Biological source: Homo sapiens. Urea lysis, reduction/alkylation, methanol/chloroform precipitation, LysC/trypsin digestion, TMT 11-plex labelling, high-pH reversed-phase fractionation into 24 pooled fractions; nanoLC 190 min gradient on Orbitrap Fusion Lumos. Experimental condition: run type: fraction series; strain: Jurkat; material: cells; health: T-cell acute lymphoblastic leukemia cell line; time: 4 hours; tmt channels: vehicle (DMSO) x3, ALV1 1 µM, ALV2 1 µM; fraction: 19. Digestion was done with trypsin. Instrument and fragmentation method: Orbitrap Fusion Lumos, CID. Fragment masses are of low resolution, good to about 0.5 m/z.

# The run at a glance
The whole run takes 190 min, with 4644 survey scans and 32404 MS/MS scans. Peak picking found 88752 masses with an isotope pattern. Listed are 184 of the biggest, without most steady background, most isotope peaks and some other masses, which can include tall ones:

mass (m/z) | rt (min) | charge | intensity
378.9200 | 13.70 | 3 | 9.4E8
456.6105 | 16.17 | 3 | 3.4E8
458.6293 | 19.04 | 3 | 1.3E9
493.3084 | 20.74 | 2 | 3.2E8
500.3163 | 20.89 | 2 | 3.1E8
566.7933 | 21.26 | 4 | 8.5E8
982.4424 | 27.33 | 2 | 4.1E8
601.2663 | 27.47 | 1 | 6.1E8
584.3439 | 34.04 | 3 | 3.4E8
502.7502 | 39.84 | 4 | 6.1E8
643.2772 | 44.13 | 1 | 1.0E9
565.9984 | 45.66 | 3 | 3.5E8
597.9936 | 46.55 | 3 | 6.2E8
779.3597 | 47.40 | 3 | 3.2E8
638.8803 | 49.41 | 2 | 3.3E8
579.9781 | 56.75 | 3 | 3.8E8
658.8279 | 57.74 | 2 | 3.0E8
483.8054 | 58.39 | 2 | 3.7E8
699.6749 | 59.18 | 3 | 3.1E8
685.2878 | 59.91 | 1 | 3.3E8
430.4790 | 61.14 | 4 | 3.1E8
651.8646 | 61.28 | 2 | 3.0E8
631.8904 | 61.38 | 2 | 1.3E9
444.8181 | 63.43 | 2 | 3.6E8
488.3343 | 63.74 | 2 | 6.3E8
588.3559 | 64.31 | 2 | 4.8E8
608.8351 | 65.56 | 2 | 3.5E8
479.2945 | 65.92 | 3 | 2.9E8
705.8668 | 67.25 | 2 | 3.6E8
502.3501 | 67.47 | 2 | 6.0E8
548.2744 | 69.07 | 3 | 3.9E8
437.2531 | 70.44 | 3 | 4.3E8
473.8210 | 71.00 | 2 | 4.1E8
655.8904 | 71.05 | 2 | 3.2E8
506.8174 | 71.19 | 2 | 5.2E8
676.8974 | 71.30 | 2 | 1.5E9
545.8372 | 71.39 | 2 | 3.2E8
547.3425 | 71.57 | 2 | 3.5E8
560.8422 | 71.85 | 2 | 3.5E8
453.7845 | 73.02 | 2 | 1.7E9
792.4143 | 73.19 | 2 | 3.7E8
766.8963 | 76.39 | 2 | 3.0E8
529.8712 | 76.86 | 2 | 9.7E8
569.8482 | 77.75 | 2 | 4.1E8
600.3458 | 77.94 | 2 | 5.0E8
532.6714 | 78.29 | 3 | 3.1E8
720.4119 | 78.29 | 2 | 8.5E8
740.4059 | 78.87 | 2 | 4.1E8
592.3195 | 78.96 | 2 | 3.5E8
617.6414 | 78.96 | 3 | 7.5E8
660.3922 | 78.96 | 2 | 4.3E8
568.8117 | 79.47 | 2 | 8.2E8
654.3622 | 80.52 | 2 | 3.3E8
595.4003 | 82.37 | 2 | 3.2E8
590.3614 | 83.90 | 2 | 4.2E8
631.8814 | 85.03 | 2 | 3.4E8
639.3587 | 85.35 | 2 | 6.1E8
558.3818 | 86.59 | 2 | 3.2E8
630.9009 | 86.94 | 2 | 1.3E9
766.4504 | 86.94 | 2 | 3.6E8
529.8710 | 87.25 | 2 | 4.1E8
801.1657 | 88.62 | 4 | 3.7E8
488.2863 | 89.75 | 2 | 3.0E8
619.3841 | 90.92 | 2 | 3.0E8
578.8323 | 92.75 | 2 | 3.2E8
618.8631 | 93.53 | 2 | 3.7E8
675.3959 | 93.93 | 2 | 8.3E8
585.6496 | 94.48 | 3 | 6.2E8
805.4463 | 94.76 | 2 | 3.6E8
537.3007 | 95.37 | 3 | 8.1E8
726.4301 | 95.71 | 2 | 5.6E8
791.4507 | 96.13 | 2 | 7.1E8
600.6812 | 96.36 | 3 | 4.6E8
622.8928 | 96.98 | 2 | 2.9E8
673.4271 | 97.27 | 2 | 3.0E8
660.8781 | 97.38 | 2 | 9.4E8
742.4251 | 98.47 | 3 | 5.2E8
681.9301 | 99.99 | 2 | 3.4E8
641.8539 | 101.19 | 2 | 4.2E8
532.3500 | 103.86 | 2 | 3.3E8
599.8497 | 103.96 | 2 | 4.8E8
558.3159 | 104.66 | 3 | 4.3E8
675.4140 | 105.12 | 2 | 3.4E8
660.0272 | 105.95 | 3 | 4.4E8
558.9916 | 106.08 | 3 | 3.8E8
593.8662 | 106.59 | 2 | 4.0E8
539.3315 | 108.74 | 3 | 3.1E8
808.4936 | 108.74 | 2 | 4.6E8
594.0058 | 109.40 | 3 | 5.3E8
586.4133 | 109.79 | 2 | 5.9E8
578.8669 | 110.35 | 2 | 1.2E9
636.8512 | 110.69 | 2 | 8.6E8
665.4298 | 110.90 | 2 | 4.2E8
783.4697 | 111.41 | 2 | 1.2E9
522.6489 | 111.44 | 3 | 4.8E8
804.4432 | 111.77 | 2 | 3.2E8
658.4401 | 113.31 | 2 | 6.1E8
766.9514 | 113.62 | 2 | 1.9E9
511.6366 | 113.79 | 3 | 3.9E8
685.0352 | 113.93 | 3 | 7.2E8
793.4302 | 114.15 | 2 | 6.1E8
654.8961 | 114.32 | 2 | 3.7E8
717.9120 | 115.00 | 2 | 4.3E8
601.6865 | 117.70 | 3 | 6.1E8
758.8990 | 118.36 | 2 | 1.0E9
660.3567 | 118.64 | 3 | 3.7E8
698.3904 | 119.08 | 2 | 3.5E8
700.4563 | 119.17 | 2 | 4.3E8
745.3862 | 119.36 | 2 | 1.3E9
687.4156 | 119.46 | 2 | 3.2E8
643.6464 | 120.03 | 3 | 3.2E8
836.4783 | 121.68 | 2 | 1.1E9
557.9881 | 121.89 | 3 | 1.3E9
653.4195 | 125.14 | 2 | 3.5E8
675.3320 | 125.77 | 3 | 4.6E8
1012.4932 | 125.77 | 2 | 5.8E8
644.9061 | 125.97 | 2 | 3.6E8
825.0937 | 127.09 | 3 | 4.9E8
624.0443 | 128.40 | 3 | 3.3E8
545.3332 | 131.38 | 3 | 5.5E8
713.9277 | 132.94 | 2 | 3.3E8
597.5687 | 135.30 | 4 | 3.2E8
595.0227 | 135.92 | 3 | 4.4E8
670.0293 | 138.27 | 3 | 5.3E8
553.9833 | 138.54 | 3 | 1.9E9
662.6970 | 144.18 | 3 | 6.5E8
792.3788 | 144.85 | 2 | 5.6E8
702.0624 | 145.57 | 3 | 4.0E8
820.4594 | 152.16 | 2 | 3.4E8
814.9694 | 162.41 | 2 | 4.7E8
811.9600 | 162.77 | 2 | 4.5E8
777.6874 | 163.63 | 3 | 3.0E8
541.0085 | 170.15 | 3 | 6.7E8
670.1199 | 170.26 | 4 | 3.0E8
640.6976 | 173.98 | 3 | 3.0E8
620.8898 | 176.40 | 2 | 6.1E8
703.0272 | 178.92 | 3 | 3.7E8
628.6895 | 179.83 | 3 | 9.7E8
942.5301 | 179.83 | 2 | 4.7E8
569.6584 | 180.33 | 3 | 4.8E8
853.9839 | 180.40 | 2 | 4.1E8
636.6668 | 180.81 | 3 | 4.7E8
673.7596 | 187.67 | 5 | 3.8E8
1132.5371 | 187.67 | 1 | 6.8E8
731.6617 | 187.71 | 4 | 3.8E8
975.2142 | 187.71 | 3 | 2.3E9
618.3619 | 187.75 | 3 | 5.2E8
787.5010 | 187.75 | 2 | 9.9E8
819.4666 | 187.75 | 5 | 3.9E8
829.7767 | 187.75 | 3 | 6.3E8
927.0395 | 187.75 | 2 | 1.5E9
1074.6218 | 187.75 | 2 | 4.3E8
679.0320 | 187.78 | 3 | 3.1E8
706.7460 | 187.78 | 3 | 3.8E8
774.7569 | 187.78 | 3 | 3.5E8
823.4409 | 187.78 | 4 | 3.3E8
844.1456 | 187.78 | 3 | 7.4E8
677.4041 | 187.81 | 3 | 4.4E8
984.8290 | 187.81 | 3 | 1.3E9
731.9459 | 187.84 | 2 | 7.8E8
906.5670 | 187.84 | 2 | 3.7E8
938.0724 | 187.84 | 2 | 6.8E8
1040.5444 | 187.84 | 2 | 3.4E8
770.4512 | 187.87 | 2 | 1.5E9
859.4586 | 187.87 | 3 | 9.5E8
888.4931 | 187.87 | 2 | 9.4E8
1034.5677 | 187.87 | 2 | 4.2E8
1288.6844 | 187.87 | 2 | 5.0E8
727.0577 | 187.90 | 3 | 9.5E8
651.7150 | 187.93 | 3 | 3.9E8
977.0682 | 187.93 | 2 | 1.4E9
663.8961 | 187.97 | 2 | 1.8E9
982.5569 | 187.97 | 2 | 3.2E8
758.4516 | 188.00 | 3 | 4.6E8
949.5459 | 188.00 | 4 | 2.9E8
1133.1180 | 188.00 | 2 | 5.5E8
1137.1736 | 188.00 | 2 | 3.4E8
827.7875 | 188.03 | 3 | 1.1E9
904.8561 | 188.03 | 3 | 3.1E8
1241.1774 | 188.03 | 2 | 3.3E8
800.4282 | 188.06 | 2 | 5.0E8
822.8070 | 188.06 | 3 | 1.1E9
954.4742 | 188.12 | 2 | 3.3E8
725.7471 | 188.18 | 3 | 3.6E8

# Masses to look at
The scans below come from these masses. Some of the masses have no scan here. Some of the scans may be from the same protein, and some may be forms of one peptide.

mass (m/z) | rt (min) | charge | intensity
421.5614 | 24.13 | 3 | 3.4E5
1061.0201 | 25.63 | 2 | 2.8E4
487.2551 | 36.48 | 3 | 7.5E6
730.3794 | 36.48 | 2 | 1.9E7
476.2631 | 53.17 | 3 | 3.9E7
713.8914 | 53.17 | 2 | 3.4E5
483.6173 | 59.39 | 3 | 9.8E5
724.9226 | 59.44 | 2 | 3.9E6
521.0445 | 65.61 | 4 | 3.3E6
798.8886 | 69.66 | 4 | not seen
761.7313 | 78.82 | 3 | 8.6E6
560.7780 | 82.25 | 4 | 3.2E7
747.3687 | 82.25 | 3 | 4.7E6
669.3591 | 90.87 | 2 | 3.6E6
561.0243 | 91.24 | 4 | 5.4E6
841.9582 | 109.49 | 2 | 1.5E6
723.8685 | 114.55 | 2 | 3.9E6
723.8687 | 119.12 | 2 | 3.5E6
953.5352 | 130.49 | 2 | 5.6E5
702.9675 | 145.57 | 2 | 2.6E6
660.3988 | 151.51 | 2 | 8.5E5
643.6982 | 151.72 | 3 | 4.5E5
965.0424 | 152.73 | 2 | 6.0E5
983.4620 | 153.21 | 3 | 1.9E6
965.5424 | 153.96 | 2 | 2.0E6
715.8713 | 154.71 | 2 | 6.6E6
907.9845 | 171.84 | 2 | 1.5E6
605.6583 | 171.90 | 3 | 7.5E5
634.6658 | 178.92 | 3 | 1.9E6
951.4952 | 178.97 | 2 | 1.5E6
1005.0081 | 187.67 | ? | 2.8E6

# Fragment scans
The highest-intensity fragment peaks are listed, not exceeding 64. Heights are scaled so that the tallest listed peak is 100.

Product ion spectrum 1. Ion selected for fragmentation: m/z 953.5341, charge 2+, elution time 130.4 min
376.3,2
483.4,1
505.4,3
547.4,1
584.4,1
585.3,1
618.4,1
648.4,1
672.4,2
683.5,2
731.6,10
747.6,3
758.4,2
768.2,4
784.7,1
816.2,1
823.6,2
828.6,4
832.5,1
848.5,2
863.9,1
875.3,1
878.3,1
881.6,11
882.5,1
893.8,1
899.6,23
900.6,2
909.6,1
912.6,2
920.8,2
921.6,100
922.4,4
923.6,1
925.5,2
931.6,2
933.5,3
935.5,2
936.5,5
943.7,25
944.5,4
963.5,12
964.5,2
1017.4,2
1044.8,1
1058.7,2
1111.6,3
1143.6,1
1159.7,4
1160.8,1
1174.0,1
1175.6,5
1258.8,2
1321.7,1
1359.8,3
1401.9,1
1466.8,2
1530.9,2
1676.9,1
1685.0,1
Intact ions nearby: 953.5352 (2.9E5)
Fragment assignments: 376.3 (y1 +K(+229.16)), 505.4 (y2 +E), 731.6 (y4 +LI), 943.7 (y6 +PD), 1058.7 (y7 +D), 1159.7 (y8 +T), 1359.8 (y10 +TV), 747.6 (b5), 848.5 (b6 +T), 963.5 (b7 +D), 1175.6 (b9 +PD), 1530.9 (b12 +LIE), 828.6 (y5-H2O), 964.5 (b7 isotope), 1160.8 (y8 isotope)
Candidate: (+229.16)-GM(+15.99)ITVTDPDLIEK(+229.16)
Reliability: secure, 99%
Other contenders: nothing close

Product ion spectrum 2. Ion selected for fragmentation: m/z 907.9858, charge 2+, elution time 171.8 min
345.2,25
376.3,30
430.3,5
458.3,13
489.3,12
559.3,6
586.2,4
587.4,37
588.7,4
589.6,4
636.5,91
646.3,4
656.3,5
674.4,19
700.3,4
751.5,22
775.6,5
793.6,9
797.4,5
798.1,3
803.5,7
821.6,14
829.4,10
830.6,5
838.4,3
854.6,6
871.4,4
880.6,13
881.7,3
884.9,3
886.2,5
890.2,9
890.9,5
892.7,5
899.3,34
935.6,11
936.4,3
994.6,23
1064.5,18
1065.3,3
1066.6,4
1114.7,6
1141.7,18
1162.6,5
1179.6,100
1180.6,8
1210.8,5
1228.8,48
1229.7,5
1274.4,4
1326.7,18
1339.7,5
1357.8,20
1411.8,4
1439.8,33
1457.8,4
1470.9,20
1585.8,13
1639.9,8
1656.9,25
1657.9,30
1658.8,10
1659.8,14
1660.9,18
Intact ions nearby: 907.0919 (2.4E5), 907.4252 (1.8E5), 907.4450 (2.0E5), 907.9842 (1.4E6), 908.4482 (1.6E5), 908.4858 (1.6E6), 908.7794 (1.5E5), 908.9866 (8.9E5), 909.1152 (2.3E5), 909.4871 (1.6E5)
Fragment assignments: 376.3 (y1 +K(+229.16)), 489.3 (y2 +L), 636.5 (y3 +F), 751.5 (y4 +D), 880.6 (y5 +E), 994.6 (y6 +N), 1141.7 (y7 +F), 1228.8 (y8 +S), 1357.8 (y9 +E), 1470.9 (y10 +L), 345.2 (b1 +(+229.16)-D), 458.3 (b2 +L), 587.4 (b3 +E), 674.4 (b4 +S), 821.6 (b5 +F), 935.6 (b6 +N), 1064.5 (b7 +E), 1179.6 (b8 +D), 1326.7 (b9 +F), 1439.8 (b10 +L), 1210.8 (y8-H2O), 1339.7 (y9-H2O), 656.3 (b4-H2O), 803.5 (b5-H2O), 1162.6 (b8-NH3), 430.3 (a2), 559.3 (a3), 646.3 (a4), 1411.8 (a10), 899.3 (p-H2O^2), 881.7 (y5 isotope), 936.4 (b6 isotope), 1065.3 (b7 isotope), 1180.6 (b8 isotope), 1229.7 (y8 isotope)
Candidate: (+229.16)-DLESFNEDFLK(+229.16)
Reliability: secure, 99%
Other contenders: nothing close

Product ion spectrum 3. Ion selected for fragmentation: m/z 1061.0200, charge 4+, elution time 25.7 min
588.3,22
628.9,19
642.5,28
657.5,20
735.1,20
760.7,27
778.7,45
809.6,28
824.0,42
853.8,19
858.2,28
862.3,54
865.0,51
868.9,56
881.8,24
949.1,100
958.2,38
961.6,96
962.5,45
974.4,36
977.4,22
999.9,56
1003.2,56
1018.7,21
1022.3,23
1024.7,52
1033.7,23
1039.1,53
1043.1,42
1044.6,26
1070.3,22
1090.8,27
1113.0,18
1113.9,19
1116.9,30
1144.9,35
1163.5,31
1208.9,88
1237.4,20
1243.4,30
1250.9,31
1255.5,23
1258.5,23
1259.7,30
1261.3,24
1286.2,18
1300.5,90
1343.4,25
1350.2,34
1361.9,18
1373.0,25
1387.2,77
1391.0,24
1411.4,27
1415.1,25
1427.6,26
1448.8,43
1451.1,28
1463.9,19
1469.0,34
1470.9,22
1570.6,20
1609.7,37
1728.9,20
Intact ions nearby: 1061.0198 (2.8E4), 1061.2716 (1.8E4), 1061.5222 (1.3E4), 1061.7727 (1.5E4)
Fragment assignments: 961.6 (y9), 1163.5 (y11 +TT), 1300.5 (y12 +H), 1469.0 (y14 +PA), 735.1 (y14^2), 778.7 (y15^2 +S), 977.4 (y19^2), 1728.9 (b13), 949.1 (b15^2 +PA), 999.9 (b16^2 +T), 1043.1 (b17^2 +S), 1208.9 (b20^2 +TTE), 1343.4 (b23^2 +TPA), 1470.9 (b26^2 +SPA), 1044.6 (y10-H2O), 657.5 (b4-H2O), 962.5 (y9 isotope)
Candidate: (+229.16)-TQSEESRPQSLQQPATSTTETPASPAHTTPQTQSTSGR at M+1
Reliability: favoured, 80%
Other contenders: nothing close

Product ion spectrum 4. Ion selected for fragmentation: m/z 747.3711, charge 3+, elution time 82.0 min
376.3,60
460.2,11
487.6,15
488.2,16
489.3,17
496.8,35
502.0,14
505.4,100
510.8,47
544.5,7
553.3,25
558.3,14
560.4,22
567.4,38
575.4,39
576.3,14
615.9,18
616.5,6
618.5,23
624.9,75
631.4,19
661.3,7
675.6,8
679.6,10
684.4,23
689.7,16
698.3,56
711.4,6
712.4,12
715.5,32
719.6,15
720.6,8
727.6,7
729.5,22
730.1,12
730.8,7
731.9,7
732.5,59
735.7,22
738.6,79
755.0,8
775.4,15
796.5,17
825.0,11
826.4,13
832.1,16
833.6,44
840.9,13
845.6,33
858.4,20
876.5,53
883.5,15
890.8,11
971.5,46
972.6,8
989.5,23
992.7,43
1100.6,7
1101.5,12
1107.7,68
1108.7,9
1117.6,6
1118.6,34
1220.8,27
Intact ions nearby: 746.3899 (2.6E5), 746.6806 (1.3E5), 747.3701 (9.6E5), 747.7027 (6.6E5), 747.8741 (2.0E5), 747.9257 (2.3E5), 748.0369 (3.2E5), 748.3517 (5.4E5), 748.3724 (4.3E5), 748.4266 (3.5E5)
Fragment assignments: 489.3 (y4), 560.4 (y5 +A), 631.4 (y6 +A), 732.5 (y7 +T), 845.6 (y8 +I), 992.7 (y9 +F), 496.8 (y9^2), 1107.7 (y10 +D), 1220.8 (y11 +I), 679.6 (y12^2 +H), 833.6 (y15^2 +HNG), 460.2 (b2 +(+229.16)-DD), 575.4 (b3 +D), 712.4 (b4 +H), 826.4 (b5 +N), 883.5 (b6 +G), 510.8 (b7^2 +H), 567.4 (b8^2 +I), 624.9 (b9^2 +D), 698.3 (b10^2 +F), 755.0 (b11^2 +I), 840.9 (b13^2 +TA), 876.5 (b14^2 +A), 615.9 (b9-H2O^2), 796.5 (b12-H2O^2), 832.1 (b13-H2O^2), 684.4 (a4), 576.3 (b3 isotope), 1108.7 (y10 isotope)
Candidate: (+229.16)-DDDHNGHIDFITAASNLR
Reliability: secure, 99%
Other contenders: nothing close

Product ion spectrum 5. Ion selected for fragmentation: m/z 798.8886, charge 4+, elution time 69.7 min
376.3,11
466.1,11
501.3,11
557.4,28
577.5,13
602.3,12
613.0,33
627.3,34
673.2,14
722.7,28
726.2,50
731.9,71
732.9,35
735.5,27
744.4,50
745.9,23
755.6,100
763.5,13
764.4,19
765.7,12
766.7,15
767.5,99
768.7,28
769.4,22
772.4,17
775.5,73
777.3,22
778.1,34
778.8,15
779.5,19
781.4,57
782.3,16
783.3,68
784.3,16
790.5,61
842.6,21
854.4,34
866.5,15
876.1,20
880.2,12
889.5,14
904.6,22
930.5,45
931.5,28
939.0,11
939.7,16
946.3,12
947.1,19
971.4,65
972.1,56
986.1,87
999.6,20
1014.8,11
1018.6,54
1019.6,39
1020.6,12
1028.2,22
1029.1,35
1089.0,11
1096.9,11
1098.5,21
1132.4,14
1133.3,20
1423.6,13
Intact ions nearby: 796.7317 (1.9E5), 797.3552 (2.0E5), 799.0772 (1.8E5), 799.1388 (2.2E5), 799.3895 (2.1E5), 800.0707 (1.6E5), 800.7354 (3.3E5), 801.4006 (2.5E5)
Fragment assignments: 557.4 (y5), 930.5 (y8 +PM(+15.99)E), 466.1 (y8^2), 501.3 (y9^2 +A), 778.8 (y14^2), 971.4 (y18^2), 889.5 (b6), 1018.6 (b7 +E), 1028.2 (b17^2), 1096.9 (b18^2 +H), 1132.4 (b19^2 +A), 931.5 (y8 isotope), 1019.6 (b7 isotope)
Candidate: (+229.16)-QPEASFEPHPSVTPTGYHAPM(+15.99)EPPTSR
Reliability: probable, 90%
Other contenders: nothing close

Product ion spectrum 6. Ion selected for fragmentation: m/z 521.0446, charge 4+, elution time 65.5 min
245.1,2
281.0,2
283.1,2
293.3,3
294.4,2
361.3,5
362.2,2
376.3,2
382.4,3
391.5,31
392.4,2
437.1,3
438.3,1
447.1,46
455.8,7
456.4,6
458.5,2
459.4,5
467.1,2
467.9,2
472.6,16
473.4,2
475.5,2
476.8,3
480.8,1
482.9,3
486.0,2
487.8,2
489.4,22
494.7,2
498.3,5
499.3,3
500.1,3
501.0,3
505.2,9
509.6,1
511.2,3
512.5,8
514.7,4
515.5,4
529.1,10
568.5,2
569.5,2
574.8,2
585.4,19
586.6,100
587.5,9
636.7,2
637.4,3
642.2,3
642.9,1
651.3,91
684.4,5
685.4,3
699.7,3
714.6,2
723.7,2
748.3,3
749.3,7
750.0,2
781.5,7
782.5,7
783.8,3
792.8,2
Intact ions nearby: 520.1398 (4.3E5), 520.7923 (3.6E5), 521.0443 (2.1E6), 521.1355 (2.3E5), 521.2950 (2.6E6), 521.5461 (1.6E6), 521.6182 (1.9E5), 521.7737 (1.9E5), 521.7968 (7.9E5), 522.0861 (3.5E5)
Fragment assignments: 361.3 (y2 +WR), 498.3 (y3 +H), 585.4 (y4 +S), 684.4 (y5 +V), 781.5 (y6 +P), 391.5 (y6^2), 455.8 (y7^2 +E), 472.6 (b5^2), 529.1 (b6^2 +L), 586.6 (b7^2 +D), 651.3 (b8^2 +E), 362.2 (y2 isotope)
Candidate: (+229.16)-K(+229.16)PTSALDEPVSHWR
Reliability: secure, 99%
Other contenders: nothing close

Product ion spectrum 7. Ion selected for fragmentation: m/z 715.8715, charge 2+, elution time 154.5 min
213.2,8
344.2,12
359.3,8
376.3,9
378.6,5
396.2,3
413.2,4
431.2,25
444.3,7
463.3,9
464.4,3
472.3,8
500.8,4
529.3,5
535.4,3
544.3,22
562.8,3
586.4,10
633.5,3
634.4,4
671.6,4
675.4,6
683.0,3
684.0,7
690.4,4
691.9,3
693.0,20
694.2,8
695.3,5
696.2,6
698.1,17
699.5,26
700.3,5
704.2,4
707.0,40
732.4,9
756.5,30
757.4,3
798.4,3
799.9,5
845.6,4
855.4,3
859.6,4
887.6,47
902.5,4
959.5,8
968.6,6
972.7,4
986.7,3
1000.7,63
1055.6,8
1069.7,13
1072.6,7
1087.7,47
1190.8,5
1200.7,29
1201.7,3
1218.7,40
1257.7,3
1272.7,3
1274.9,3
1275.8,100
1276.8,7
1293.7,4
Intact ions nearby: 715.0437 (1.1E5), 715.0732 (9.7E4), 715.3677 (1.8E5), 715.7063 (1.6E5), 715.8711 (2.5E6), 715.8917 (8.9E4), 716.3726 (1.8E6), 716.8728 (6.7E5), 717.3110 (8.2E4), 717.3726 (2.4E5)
Fragment assignments: 213.2 (y2 +GH), 344.2 (y3 +M), 431.2 (y4 +S), 544.3 (y5 +L), 675.4 (y6 +M), 732.4 (y7 +G), 845.6 (y8 +L), 902.5 (y9 +G), 959.5 (y10 +G), 1072.6 (y11 +L), 359.3 (b1 +(+229.16)-E), 472.3 (b2 +L), 529.3 (b3 +G), 586.4 (b4 +G), 699.5 (b5 +L), 756.5 (b6 +G), 887.6 (b7 +M), 1000.7 (b8 +L), 1087.7 (b9 +S), 1218.7 (b10 +M), 1275.8 (b11 +G), 413.2 (y4-H2O), 1069.7 (b9-H2O), 1200.7 (b10-H2O), 1257.7 (b11-H2O), 444.3 (a2), 671.6 (a5), 859.6 (a7), 972.7 (a8), 1190.8 (a10), 707.0 (p-H2O^2), 757.4 (b6 isotope), 1201.7 (b10-H2O isotope), 1276.8 (b11 isotope)
Candidate: (+229.16)-ELGGLGMLSMGH
Reliability: secure, 99%
Other contenders: nothing close

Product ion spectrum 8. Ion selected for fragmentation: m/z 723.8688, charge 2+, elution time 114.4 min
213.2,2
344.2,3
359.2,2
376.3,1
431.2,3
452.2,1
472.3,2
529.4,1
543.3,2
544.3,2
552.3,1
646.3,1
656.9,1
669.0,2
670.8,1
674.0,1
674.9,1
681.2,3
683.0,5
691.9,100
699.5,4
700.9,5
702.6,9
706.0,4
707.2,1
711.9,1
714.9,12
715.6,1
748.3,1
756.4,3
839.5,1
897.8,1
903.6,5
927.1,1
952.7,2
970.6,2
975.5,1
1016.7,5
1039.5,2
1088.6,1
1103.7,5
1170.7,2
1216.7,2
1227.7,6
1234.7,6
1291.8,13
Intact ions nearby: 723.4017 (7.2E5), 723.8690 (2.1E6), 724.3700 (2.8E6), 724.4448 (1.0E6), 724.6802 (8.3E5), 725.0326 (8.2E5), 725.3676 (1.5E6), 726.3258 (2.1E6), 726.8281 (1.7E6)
Compared with scan 7, this peptide measures about 15.99 Da heavier. Shared peaks include scan 7's b5, b6, y2, y3, y4 and y5. Moved by the same mass: that scan's b7 to 903.6, b8 to 1016.7, b9 to 1103.7, b10 to 1234.7, b11 to 1291.8.
Fragment assignments: 213.2 (y2 +GH), 344.2 (y3 +M), 431.2 (y4 +S), 544.3 (y5 +L), 699.5 (b5), 756.4 (b6 +G), 903.6 (b7 +M(+15.99)), 1016.7 (b8 +L), 1103.7 (b9 +S), 1234.7 (b10 +M), 1291.8 (b11 +G), 1216.7 (b10-H2O), 714.9 (p-H2O^2)
Candidate: (+229.16)-ELGGLGM(+15.99)LSMGH
Reliability: secure, 99%
Other contenders: nothing close

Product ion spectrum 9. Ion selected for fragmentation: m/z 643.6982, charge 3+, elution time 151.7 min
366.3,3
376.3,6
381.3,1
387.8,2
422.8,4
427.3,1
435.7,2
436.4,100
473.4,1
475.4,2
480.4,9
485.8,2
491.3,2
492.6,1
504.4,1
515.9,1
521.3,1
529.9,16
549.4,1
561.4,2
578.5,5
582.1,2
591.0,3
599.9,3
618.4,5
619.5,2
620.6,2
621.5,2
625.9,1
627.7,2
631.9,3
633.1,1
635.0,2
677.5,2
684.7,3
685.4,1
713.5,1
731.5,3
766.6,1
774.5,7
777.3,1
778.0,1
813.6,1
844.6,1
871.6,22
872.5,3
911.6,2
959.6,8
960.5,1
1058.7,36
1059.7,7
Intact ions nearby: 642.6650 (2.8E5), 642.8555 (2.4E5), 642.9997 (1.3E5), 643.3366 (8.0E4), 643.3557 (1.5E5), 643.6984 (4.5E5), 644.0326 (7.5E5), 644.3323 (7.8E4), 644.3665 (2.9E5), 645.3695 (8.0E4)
Fragment assignments: 376.3 (y1 +K(+229.16)), 491.3 (y2 +D), 620.6 (y3 +E), 774.5 (y5 +PG), 387.8 (y5^2), 871.6 (y6 +P), 436.4 (y6^2), 599.9 (y9^2 +LDV), 618.4 (b3 +(+229.16)-IM(+15.99)Q), 731.5 (b4 +L), 959.6 (b6 +LD), 480.4 (b6^2), 1058.7 (b7 +V), 529.9 (b7^2), 578.5 (b8^2 +P), 591.0 (y9-H2O^2), 619.5 (b3 isotope), 872.5 (y6 isotope), 960.5 (b6 isotope), 1059.7 (b7 isotope)
Candidate: (+229.16)-IM(+15.99)QLLDVPPGEDK(+229.16)
Reliability: secure, 99%
Other contenders: nothing close

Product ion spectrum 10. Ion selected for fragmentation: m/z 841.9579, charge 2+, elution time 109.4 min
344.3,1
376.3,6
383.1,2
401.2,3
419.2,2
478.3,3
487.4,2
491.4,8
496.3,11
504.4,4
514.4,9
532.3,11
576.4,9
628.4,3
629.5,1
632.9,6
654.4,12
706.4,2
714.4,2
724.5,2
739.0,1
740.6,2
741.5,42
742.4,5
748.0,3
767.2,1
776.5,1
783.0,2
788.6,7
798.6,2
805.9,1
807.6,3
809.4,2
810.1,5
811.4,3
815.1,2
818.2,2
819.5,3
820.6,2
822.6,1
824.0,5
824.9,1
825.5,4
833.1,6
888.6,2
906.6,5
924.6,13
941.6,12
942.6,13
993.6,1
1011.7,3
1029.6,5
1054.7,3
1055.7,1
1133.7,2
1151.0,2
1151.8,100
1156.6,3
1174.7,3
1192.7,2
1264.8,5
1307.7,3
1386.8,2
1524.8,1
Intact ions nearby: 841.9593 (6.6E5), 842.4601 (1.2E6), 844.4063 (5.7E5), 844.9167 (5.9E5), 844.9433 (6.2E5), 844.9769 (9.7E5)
Fragment assignments: 376.3 (y1 +K(+229.16)), 491.4 (y2 +D), 654.4 (y3 +Y), 741.5 (y4 +S), 941.6 (y6 +TV), 1054.7 (y7 +L), 1151.8 (y8 +P), 576.4 (y8^2), 1264.8 (y9 +L), 632.9 (y9^2), 748.0 (y11^2 +TE), 419.2 (b4), 532.3 (b5 +L), 942.6 (b9), 1029.6 (b10 +S), 1192.7 (b11 +Y), 1307.7 (b12 +D), 1133.7 (y8-H2O), 401.2 (b4-H2O), 514.4 (b5-H2O), 825.5 (b8-H2O), 1011.7 (b10-H2O), 1174.7 (b11-H2O), 504.4 (a5), 714.4 (a7), 924.6 (b9-H2O or y6-NH3), 833.1 (p-H2O^2), 1055.7 (y7 isotope)
Candidate: STTELPLTVSYDK(+229.16)
Reliability: secure, 99%
Other contenders: nothing close

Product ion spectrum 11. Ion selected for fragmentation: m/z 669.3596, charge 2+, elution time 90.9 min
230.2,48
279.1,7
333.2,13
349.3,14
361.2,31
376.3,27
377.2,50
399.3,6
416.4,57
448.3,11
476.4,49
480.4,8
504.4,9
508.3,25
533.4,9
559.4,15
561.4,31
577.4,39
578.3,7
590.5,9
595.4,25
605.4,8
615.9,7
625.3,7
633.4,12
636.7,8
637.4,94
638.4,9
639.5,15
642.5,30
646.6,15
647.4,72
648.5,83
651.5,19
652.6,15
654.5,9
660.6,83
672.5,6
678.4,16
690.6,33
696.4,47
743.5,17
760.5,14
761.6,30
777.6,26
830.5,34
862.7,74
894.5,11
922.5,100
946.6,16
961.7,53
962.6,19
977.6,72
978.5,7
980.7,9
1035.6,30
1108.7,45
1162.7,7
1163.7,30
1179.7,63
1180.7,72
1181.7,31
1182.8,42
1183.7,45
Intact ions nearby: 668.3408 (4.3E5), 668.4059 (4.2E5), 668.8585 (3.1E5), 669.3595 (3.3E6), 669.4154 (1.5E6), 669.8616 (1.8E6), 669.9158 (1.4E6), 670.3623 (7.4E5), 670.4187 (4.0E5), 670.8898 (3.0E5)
Fragment assignments: 416.4 (y3 +LQR), 642.5 (y5 +PE), 743.5 (y6 +T), 830.5 (y7 +S), 977.6 (y8 +F), 361.2 (b1 +(+229.16)-M), 508.3 (b2 +F), 595.4 (b3 +S), 696.4 (b4 +T), 922.5 (b6 +PE), 1035.6 (b7 +L), 1163.7 (b8 +Q), 399.3 (y3-NH3), 625.3 (y5-NH3), 577.4 (b3-H2O), 678.4 (b4-H2O), 333.2 (a1), 480.4 (a2), 894.5 (a6), 660.6 (p-H2O^2), 978.5 (y8 isotope)
Candidate: (+229.16)-MFSTPELQR
Reliability: secure, 99%
Other contenders: nothing close

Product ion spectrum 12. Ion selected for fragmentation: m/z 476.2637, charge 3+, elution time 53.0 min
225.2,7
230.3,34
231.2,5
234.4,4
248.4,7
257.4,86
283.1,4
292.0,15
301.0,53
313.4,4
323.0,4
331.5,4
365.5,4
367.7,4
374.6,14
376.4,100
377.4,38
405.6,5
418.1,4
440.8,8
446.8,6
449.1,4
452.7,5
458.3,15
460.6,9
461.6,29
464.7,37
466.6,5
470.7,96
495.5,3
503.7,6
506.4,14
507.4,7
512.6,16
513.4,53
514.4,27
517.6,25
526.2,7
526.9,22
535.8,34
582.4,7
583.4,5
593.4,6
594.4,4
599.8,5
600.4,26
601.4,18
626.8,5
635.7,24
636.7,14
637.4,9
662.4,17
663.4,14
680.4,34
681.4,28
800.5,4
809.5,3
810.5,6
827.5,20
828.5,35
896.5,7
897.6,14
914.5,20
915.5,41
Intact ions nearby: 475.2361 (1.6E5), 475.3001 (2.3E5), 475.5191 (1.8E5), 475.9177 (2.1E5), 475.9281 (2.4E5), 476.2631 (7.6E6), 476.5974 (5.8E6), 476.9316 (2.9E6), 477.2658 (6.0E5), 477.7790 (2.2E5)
Fragment assignments: 376.4 (y1 +K(+229.16)), 513.4 (y2 +H), 257.4 (y2^2), 600.4 (y3 +S), 301.0 (y3^2), 374.6 (y4^2 +F), 461.6 (y6^2 +SS), 506.4 (b2 +(+229.16)-FE), 593.4 (b3 +S), 680.4 (b4 +S), 827.5 (b5 +F), 914.5 (b6 +S), 495.5 (y2-H2O), 582.4 (y3-H2O), 662.4 (b4-H2O), 809.5 (b5-H2O), 896.5 (b6-H2O), 470.7 (p-H2O^3)
Candidate: (+229.16)-FESSFSHK(+229.16)
Reliability: secure, 99%
Other contenders: nothing close

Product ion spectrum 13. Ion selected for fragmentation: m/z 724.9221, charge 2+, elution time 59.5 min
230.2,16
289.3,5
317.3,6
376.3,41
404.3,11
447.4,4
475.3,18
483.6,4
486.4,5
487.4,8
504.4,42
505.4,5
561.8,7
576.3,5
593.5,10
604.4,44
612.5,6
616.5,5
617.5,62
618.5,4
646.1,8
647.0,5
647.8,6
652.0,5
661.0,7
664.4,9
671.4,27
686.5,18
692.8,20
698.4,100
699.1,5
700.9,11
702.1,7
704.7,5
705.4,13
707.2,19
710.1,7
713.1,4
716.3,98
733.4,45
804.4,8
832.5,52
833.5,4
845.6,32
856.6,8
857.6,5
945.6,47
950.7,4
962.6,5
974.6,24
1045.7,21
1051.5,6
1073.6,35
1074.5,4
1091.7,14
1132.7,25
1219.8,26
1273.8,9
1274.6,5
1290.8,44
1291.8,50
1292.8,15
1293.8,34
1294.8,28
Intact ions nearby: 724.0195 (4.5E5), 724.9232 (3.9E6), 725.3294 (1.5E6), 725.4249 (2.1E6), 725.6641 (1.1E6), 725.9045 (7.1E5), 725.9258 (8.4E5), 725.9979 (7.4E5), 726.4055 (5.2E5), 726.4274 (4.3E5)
Fragment assignments: 504.4 (y2 +QK(+229.16)), 617.5 (y3 +L), 845.6 (y5 +EV), 974.6 (y6 +E), 1045.7 (y7 +A), 1132.7 (y8 +S), 317.3 (b1 +(+229.16)-S), 404.3 (b2 +S), 475.3 (b3 +A), 604.4 (b4 +E), 733.4 (b5 +E), 832.5 (b6 +V), 945.6 (b7 +L), 1073.6 (b8 +Q), 486.4 (y2-H2O), 487.4 (y2-NH3), 289.3 (a1), 447.4 (a3), 576.3 (a4), 705.4 (a5), 376.3 (y1 or a2), 716.3 (p-H2O^2), 505.4 (y2 isotope), 618.5 (y3 isotope), 833.5 (b6 isotope), 1074.5 (b8 isotope)
Candidate: (+229.16)-SSAEEVLQK(+229.16)
Reliability: secure, 99%
Other contenders: nothing close

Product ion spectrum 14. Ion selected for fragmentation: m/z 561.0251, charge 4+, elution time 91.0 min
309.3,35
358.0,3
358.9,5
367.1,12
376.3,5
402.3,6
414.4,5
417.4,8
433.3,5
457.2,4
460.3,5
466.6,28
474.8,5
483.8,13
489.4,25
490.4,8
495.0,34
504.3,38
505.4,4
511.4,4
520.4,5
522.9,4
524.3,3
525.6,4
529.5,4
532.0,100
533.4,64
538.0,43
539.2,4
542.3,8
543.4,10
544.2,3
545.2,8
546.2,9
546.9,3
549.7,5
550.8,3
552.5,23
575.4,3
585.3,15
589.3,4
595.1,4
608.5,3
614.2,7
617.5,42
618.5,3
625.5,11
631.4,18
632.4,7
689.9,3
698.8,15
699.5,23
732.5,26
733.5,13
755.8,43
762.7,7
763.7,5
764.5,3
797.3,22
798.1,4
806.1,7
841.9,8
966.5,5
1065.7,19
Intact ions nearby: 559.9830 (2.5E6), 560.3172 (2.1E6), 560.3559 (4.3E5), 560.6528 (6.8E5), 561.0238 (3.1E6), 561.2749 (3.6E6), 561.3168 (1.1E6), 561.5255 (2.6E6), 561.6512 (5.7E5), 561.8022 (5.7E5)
Compared with scan 4, this peptide measures about 0.98 Da heavier. The peaks in common include scan 4's b2, b3, b10^2, y4, y6 and y7.
Fragment assignments: 402.3 (y3 +NLR), 489.4 (y4 +S), 631.4 (y6 +AA), 732.5 (y7 +T), 367.1 (y7^2), 460.3 (b2 +(+229.16)-DD), 575.4 (b3 +D), 625.5 (b9^2), 417.4 (b9^3), 698.8 (b10^2 +F), 755.8 (b11^2 +I), 504.3 (b11^3), 806.1 (b12^2 +T), 538.0 (b12^3), 585.3 (b14^3 +AA), 542.3 (y5-H2O), 543.4 (y5-NH3), 466.6 (b10^3 or y13-H2O^3), 490.4 (y4 isotope), 544.2 (y5-NH3 isotope), 632.4 (y6 isotope), 733.5 (y7 isotope)
Candidate: (+229.16)-DDDHN(+0.98)GHIDFITAASNLR
Reliability: probable, 95%
Other contenders: nothing close

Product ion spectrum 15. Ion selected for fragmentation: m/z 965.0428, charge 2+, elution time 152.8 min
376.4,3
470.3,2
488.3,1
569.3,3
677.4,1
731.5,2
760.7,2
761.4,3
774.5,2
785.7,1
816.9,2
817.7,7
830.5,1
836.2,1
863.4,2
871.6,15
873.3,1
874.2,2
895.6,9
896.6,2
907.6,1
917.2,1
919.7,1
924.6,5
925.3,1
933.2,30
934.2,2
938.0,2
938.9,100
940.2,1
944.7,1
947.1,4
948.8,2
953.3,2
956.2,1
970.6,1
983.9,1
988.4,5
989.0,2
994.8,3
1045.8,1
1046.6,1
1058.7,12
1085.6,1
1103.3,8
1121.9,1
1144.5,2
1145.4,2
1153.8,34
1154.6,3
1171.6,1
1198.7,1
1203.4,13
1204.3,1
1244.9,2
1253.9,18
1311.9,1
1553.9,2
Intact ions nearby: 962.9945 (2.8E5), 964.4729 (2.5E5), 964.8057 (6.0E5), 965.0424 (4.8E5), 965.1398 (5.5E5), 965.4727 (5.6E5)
Same neutral mass as scan 9, at another charge. The peaks in common include that scan's b7, y1, y5 and y6.
Fragment assignments: 376.4 (y1 +K(+229.16)), 774.5 (y5), 871.6 (y6 +P), 1058.7 (b7), 1553.9 (b12)
Candidate: (+229.16)-IM(+15.99)QLLDVPPGEDK(+229.16)
Reliability: probable, 90%
Other contenders: nothing close

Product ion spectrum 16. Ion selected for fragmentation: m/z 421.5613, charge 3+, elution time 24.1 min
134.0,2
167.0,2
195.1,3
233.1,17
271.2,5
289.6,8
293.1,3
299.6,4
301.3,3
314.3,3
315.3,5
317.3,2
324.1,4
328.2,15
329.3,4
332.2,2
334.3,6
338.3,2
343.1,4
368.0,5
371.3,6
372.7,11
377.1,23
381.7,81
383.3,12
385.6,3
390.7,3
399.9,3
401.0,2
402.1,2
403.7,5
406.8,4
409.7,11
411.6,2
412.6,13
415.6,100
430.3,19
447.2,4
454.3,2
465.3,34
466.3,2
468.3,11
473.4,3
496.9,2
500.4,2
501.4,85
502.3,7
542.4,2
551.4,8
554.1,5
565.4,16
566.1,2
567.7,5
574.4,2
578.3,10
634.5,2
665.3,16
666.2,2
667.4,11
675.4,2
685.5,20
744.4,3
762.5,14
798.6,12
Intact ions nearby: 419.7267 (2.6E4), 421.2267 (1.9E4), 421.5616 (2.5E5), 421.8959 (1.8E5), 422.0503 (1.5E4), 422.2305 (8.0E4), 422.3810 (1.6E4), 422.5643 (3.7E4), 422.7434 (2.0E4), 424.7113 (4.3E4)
Fragment assignments: 134.0 (y1 +D), 271.2 (y2 +H), 328.2 (y3 +G), 465.3 (y4 +H), 233.1 (y4^2), 578.3 (y5 +I), 289.6 (y5^2), 665.3 (y6 +S), 762.5 (y7 +P), 381.7 (y7^2), 317.3 (b1 +(+229.16)-S), 430.3 (b2 +L), 501.4 (b3 +A), 685.5 (b5 +PS), 798.6 (b6 +I), 399.9 (b6^2), 468.3 (b7^2 +H), 496.9 (b8^2 +G), 565.4 (b9^2 +H), 447.2 (y4-H2O), 372.7 (y7-H2O^2), 667.4 (b5-H2O), 473.4 (a3), 415.6 (p-H2O^3), 466.3 (y4 isotope), 502.3 (b3 isotope), 666.2 (y6 isotope)
Candidate: (+229.16)-SLAPSIHGHD
Reliability: secure, 99%
Other contenders: nothing close

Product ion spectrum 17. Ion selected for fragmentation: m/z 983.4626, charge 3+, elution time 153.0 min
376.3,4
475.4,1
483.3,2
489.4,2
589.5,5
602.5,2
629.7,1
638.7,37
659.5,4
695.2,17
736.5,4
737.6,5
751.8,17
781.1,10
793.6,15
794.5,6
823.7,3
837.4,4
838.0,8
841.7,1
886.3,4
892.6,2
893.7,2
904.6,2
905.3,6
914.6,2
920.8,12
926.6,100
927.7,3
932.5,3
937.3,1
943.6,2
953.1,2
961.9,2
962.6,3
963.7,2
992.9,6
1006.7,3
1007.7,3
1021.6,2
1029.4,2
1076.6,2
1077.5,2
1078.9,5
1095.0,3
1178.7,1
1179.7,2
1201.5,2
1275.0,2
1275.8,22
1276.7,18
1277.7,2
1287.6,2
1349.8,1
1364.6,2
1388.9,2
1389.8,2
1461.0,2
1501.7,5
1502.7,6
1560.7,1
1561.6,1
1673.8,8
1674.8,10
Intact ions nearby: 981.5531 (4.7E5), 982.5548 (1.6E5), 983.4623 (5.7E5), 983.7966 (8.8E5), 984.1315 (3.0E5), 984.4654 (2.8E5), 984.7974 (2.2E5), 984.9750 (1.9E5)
Fragment assignments: 1673.8 (y16), 914.6 (y18^2 +GP), 1275.8 (b11), 638.7 (b11^2), 932.5 (b17^2), 793.6 (b22^3), 695.2 (y13^2 or b12^2), 781.1 (b14^2 or y15^2), 1276.7 (b11 isotope)
Candidate: (+229.16)-GERGPQGPP(+15.99)GPP(+15.99)GDDGMRGEDGEIGPR
Reliability: outside chance, 15%
Other contenders: (+229.16)-GERGP(+15.99)QGPPGPP(+15.99)GDDGMRGEDGEIGPR (outside chance, 10%); (+229.16)-GERGPQGPP(+15.99)GPPGDDGM(+15.99)RGEDGEIGPR (outside chance, 5%)
Same sequence; the site is what is uncertain.

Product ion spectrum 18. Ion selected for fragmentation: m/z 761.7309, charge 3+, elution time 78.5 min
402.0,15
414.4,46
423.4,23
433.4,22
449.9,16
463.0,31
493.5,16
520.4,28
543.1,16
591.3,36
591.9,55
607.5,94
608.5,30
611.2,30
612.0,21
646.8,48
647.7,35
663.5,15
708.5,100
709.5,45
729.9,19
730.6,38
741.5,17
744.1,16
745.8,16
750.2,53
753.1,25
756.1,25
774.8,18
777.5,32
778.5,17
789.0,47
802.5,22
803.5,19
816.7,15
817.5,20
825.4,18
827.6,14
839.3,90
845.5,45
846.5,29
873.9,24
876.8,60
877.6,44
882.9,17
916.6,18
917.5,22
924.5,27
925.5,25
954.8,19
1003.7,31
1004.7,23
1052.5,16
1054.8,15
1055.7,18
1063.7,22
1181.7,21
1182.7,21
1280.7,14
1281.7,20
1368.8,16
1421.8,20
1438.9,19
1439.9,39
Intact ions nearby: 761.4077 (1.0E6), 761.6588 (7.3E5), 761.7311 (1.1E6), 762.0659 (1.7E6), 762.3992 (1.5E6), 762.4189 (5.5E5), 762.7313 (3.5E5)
Fragment assignments: 433.4 (y2 +GK(+229.16)), 520.4 (y3 +S), 607.5 (y4 +S), 708.5 (y5 +T), 845.5 (y6 +H), 423.4 (y6^2), 916.6 (y7 +A), 1003.7 (y8 +S), 663.5 (b4), 777.5 (b5 +N), 924.5 (b6 +F), 1052.5 (b7 +Q), 1181.7 (b8 +E), 591.3 (b8^2), 1280.7 (b9 +V), 1438.9 (b11 +SA), 839.3 (b13^2 +HT), 954.8 (b16^2 +SSG), 827.6 (y6-H2O), 493.5 (y8-H2O^2), 1421.8 (b11-NH3), 756.1 (p-H2O^3), 608.5 (y4 isotope), 709.5 (y5 isotope), 778.5 (b5 isotope), 1004.7 (y8 isotope)
Candidate: (+229.16)-FTNANFQEVSAHTSSGK(+229.16)
Reliability: secure, 99%
Other contenders: nothing close

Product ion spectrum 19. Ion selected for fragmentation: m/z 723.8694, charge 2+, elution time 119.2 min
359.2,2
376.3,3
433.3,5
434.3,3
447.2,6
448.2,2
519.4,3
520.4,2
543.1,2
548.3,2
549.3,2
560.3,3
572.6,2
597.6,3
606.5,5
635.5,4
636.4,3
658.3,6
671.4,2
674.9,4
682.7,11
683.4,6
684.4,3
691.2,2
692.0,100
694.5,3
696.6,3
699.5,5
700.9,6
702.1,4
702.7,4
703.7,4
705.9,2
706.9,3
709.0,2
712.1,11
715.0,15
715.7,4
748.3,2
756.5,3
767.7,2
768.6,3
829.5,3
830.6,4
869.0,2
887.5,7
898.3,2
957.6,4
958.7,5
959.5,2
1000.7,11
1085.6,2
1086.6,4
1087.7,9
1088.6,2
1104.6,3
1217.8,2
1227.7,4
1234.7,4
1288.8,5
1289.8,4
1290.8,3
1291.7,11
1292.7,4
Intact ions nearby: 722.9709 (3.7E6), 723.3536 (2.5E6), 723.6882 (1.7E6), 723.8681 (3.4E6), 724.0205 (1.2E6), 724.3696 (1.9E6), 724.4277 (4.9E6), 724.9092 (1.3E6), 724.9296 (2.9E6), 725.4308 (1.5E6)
Same precursor as scan 8, but 5 min later. A modification may sit on another residue here, which would move the fragments between the two sites. The peaks in common include scan 8's b5, b6, b10 and b11.
Fragment assignments: 447.2 (y4), 560.3 (y5 +L), 748.3 (y7 +GM), 699.5 (b5), 756.5 (b6 +G), 887.5 (b7 +M), 1000.7 (b8 +L), 1087.7 (b9 +S), 1234.7 (b10 +M(+15.99)), 1291.7 (b11 +G), 671.4 (a5), 715.0 (p-H2O^2), 448.2 (y4 isotope), 1292.7 (b11 isotope)
Candidate: (+229.16)-ELGGLGMLSM(+15.99)GH
Reliability: secure, 99%
Other contenders: nothing close

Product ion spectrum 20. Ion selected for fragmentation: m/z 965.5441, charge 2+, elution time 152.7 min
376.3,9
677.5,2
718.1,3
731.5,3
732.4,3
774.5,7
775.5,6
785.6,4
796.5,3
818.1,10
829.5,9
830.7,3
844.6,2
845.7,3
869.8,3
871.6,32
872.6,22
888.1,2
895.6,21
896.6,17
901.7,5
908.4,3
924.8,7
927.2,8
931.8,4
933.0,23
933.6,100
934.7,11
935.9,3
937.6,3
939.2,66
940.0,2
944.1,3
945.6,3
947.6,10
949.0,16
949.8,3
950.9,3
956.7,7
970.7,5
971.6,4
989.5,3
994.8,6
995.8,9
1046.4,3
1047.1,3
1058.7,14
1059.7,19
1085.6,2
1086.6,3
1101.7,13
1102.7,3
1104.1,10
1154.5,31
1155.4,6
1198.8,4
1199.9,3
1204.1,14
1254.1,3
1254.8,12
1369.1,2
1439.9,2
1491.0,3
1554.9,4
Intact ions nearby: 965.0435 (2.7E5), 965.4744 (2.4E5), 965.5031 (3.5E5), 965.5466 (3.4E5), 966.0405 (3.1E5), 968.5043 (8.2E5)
Fragment assignments: 376.3 (y1 +K(+229.16)), 677.5 (y4 +GED), 774.5 (y5 +P), 871.6 (y6 +P), 970.7 (y7 +V), 1085.6 (y8 +D), 1198.8 (y9 +L), 1439.9 (y11 +QL), 731.5 (b4), 844.6 (b5 +L), 1058.7 (b7 +DV), 872.6 (y6 isotope), 1199.9 (y9 isotope)
Candidate: (+229.16)-IM(+15.99)QLLDVPPGEDK(+229.16) at M+1
Reliability: probable, 90%
Other contenders: nothing close

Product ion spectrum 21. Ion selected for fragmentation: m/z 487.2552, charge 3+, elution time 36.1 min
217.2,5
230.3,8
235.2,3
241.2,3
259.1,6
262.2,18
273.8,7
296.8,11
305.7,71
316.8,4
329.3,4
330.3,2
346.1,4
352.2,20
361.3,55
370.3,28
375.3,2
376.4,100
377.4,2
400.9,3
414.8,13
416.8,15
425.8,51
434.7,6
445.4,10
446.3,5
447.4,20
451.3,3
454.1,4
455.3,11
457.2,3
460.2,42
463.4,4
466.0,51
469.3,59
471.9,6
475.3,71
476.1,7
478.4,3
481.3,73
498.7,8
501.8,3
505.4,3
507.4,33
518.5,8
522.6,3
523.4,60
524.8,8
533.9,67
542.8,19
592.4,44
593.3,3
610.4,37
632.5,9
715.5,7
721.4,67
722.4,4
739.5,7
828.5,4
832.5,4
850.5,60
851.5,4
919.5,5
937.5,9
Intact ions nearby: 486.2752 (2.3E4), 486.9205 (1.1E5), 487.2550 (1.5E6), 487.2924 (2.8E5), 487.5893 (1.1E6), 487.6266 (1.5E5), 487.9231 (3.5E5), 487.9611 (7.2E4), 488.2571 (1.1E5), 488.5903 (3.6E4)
Fragment assignments: 376.4 (y1 +K(+229.16)), 523.4 (y2 +M(+15.99)), 262.2 (y2^2), 610.4 (y3 +S), 305.7 (y3^2), 739.5 (y4 +E), 434.7 (y5^2 +E), 445.4 (b3 +(+229.16)-ASG), 592.4 (b4 +F), 296.8 (b4^2), 721.4 (b5 +E), 361.3 (b5^2), 850.5 (b6 +E), 425.8 (b6^2), 937.5 (b7 +S), 469.3 (b7^2), 542.8 (b8^2 +M(+15.99)), 352.2 (b5-H2O^2), 832.5 (b6-H2O), 416.8 (b6-H2O^2), 919.5 (b7-H2O), 533.9 (b8-H2O^2), 370.3 (y4^2 or b2-H2O), 481.3 (p-H2O^3), 377.4 (y1 isotope), 593.3 (b4 isotope)
Candidate: (+229.16)-ASGFEESM(+15.99)K(+229.16)
Reliability: secure, 99%
Other contenders: nothing close

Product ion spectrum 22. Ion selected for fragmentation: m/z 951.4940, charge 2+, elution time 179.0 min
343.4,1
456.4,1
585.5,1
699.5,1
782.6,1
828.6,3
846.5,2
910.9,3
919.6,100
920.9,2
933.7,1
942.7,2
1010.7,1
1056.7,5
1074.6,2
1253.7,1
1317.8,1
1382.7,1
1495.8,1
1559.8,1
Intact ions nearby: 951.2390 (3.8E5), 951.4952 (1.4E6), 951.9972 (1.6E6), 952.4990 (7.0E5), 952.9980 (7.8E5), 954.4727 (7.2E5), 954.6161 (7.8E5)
Fragment assignments: 343.4 (b1 +(+229.16)-L), 585.5 (b3 +LE), 699.5 (b4 +N), 846.5 (b5 +M(+15.99)), 1074.6 (b7 +PM)
Candidate: (+229.16)-LLENM(+15.99)PMPWEQIR
Reliability: probable, 90%
Other contenders: nothing close

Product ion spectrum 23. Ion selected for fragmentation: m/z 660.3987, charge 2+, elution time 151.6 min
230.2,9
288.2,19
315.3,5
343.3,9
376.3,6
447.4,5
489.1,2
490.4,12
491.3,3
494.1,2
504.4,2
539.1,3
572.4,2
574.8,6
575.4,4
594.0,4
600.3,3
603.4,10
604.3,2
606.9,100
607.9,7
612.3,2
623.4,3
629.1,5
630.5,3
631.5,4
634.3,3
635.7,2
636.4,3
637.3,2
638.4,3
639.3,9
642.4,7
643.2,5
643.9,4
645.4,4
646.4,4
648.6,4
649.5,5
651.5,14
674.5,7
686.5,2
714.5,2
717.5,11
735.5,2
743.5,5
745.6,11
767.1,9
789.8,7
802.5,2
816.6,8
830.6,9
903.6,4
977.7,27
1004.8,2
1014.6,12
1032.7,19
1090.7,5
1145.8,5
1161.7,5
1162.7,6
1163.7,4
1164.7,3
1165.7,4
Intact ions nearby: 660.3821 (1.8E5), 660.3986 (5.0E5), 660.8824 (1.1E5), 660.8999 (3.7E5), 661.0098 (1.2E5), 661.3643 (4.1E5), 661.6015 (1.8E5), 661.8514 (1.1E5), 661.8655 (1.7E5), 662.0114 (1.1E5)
Fragment assignments: 288.2 (y2 +IR), 504.4 (y4 +SE), 646.4 (y6 +AA), 717.5 (y7 +A), 830.6 (y8 +I), 977.7 (y9 +F), 343.3 (b1 +(+229.16)-I), 490.4 (b2 +F), 603.4 (b3 +I), 674.5 (b4 +A), 745.6 (b5 +A), 816.6 (b6 +A), 903.6 (b7 +S), 1032.7 (b8 +E), 1145.8 (b9 +I), 1014.6 (b8-H2O), 651.5 (p-H2O^2), 491.3 (b2 isotope), 604.3 (b3 isotope)
Candidate: (+229.16)-IFIAAASEIR
Reliability: secure, 99%
Other contenders: nothing close

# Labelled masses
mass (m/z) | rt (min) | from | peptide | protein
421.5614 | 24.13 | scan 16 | (+229.16)-SLAPSIHGHD | MCM3
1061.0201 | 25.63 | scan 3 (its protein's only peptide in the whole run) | (+229.16)-TQSEESRPQSLQQPATSTTETPASPAHTTPQTQSTSGR at M+1 (uncertain) | ATF2, if the peptide is right (rests on one peptide)
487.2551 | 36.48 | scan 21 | (+229.16)-ASGFEESM(+15.99)K(+229.16) | PRPF8
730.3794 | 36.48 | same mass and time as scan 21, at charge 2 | (+229.16)-ASGFEESM(+15.99)K(+229.16) | PRPF8
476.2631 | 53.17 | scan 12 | (+229.16)-FESSFSHK(+229.16) | UBA6
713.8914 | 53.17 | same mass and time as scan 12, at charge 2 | (+229.16)-FESSFSHK(+229.16) | UBA6
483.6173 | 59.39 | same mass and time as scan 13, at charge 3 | (+229.16)-SSAEEVLQK(+229.16) | UBA6
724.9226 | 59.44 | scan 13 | (+229.16)-SSAEEVLQK(+229.16) | UBA6
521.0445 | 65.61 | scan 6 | (+229.16)-K(+229.16)PTSALDEPVSHWR | CLPTM1L
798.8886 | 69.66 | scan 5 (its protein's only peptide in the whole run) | (+229.16)-QPEASFEPHPSVTPTGYHAPM(+15.99)EPPTSR | ATN1 (rests on one peptide)
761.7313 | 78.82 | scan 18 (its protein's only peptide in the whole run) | (+229.16)-FTNANFQEVSAHTSSGK(+229.16) | MLLT10 (rests on one peptide)
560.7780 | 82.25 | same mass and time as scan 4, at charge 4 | (+229.16)-DDDHNGHIDFITAASNLR | UBA6
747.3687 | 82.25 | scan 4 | (+229.16)-DDDHNGHIDFITAASNLR | UBA6
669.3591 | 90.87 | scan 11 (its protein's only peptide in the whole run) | (+229.16)-MFSTPELQR | UBE3B (rests on one peptide)
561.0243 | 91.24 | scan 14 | (+229.16)-DDDHN(+0.98)GHIDFITAASNLR | UBA6
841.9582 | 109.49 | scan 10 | STTELPLTVSYDK(+229.16) | CLPTM1L
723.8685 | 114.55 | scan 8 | (+229.16)-ELGGLGM(+15.99)LSMGH | PRPF8
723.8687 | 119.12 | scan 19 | (+229.16)-ELGGLGMLSM(+15.99)GH | PRPF8
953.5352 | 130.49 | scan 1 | (+229.16)-GM(+15.99)ITVTDPDLIEK(+229.16) | UBA6
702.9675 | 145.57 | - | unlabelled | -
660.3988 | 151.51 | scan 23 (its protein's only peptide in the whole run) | (+229.16)-IFIAAASEIR | BBS7 (rests on one peptide)
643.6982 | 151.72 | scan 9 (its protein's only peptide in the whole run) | (+229.16)-IM(+15.99)QLLDVPPGEDK(+229.16) | FARSB (rests on one peptide)
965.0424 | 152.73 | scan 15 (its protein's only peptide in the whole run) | (+229.16)-IM(+15.99)QLLDVPPGEDK(+229.16) | FARSB (rests on one peptide)
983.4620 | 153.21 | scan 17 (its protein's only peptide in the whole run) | (+229.16)-GERGPQGPP(+15.99)GPP(+15.99)GDDGMRGEDGEIGPR (only a guess) | COL11A1, if the peptide is right (rests on one peptide)
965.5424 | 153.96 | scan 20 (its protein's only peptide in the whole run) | (+229.16)-IM(+15.99)QLLDVPPGEDK(+229.16) at M+1 | FARSB (rests on one peptide)
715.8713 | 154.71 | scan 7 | (+229.16)-ELGGLGMLSMGH | PRPF8
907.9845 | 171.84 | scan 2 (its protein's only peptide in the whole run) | (+229.16)-DLESFNEDFLK(+229.16) | NAA16 (rests on one peptide)
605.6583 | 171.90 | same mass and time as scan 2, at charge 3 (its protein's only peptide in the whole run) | (+229.16)-DLESFNEDFLK(+229.16) | NAA16 (rests on one peptide)
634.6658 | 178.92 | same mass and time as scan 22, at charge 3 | (+229.16)-LLENM(+15.99)PMPWEQIR | PRPF8
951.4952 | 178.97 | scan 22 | (+229.16)-LLENM(+15.99)PMPWEQIR | PRPF8
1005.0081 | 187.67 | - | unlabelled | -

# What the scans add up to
- Scans 1, 4, 12, 13 and 14: 4 peptides of Ubiquitin-like modifier-activating enzyme 6 (UBA6, A0AVT1). These scans cover residues 491-503, 645-652, 664-672 and 852-869 of its 1052 residues.
- Scans 6 and 10: 2 peptides of Lipid scramblase CLPTM1L (CLPTM1L, Q96KA5). These scans cover residues 158-171 and 231-243 of its 538 residues.
- Scans 7, 8, 19, 21 and 22: 3 peptides of Pre-mRNA-processing-splicing factor 8 (PRPF8, Q6P2Q9). These scans cover residues 102-114, 1321-1332 and 1506-1514 of its 2335 residues.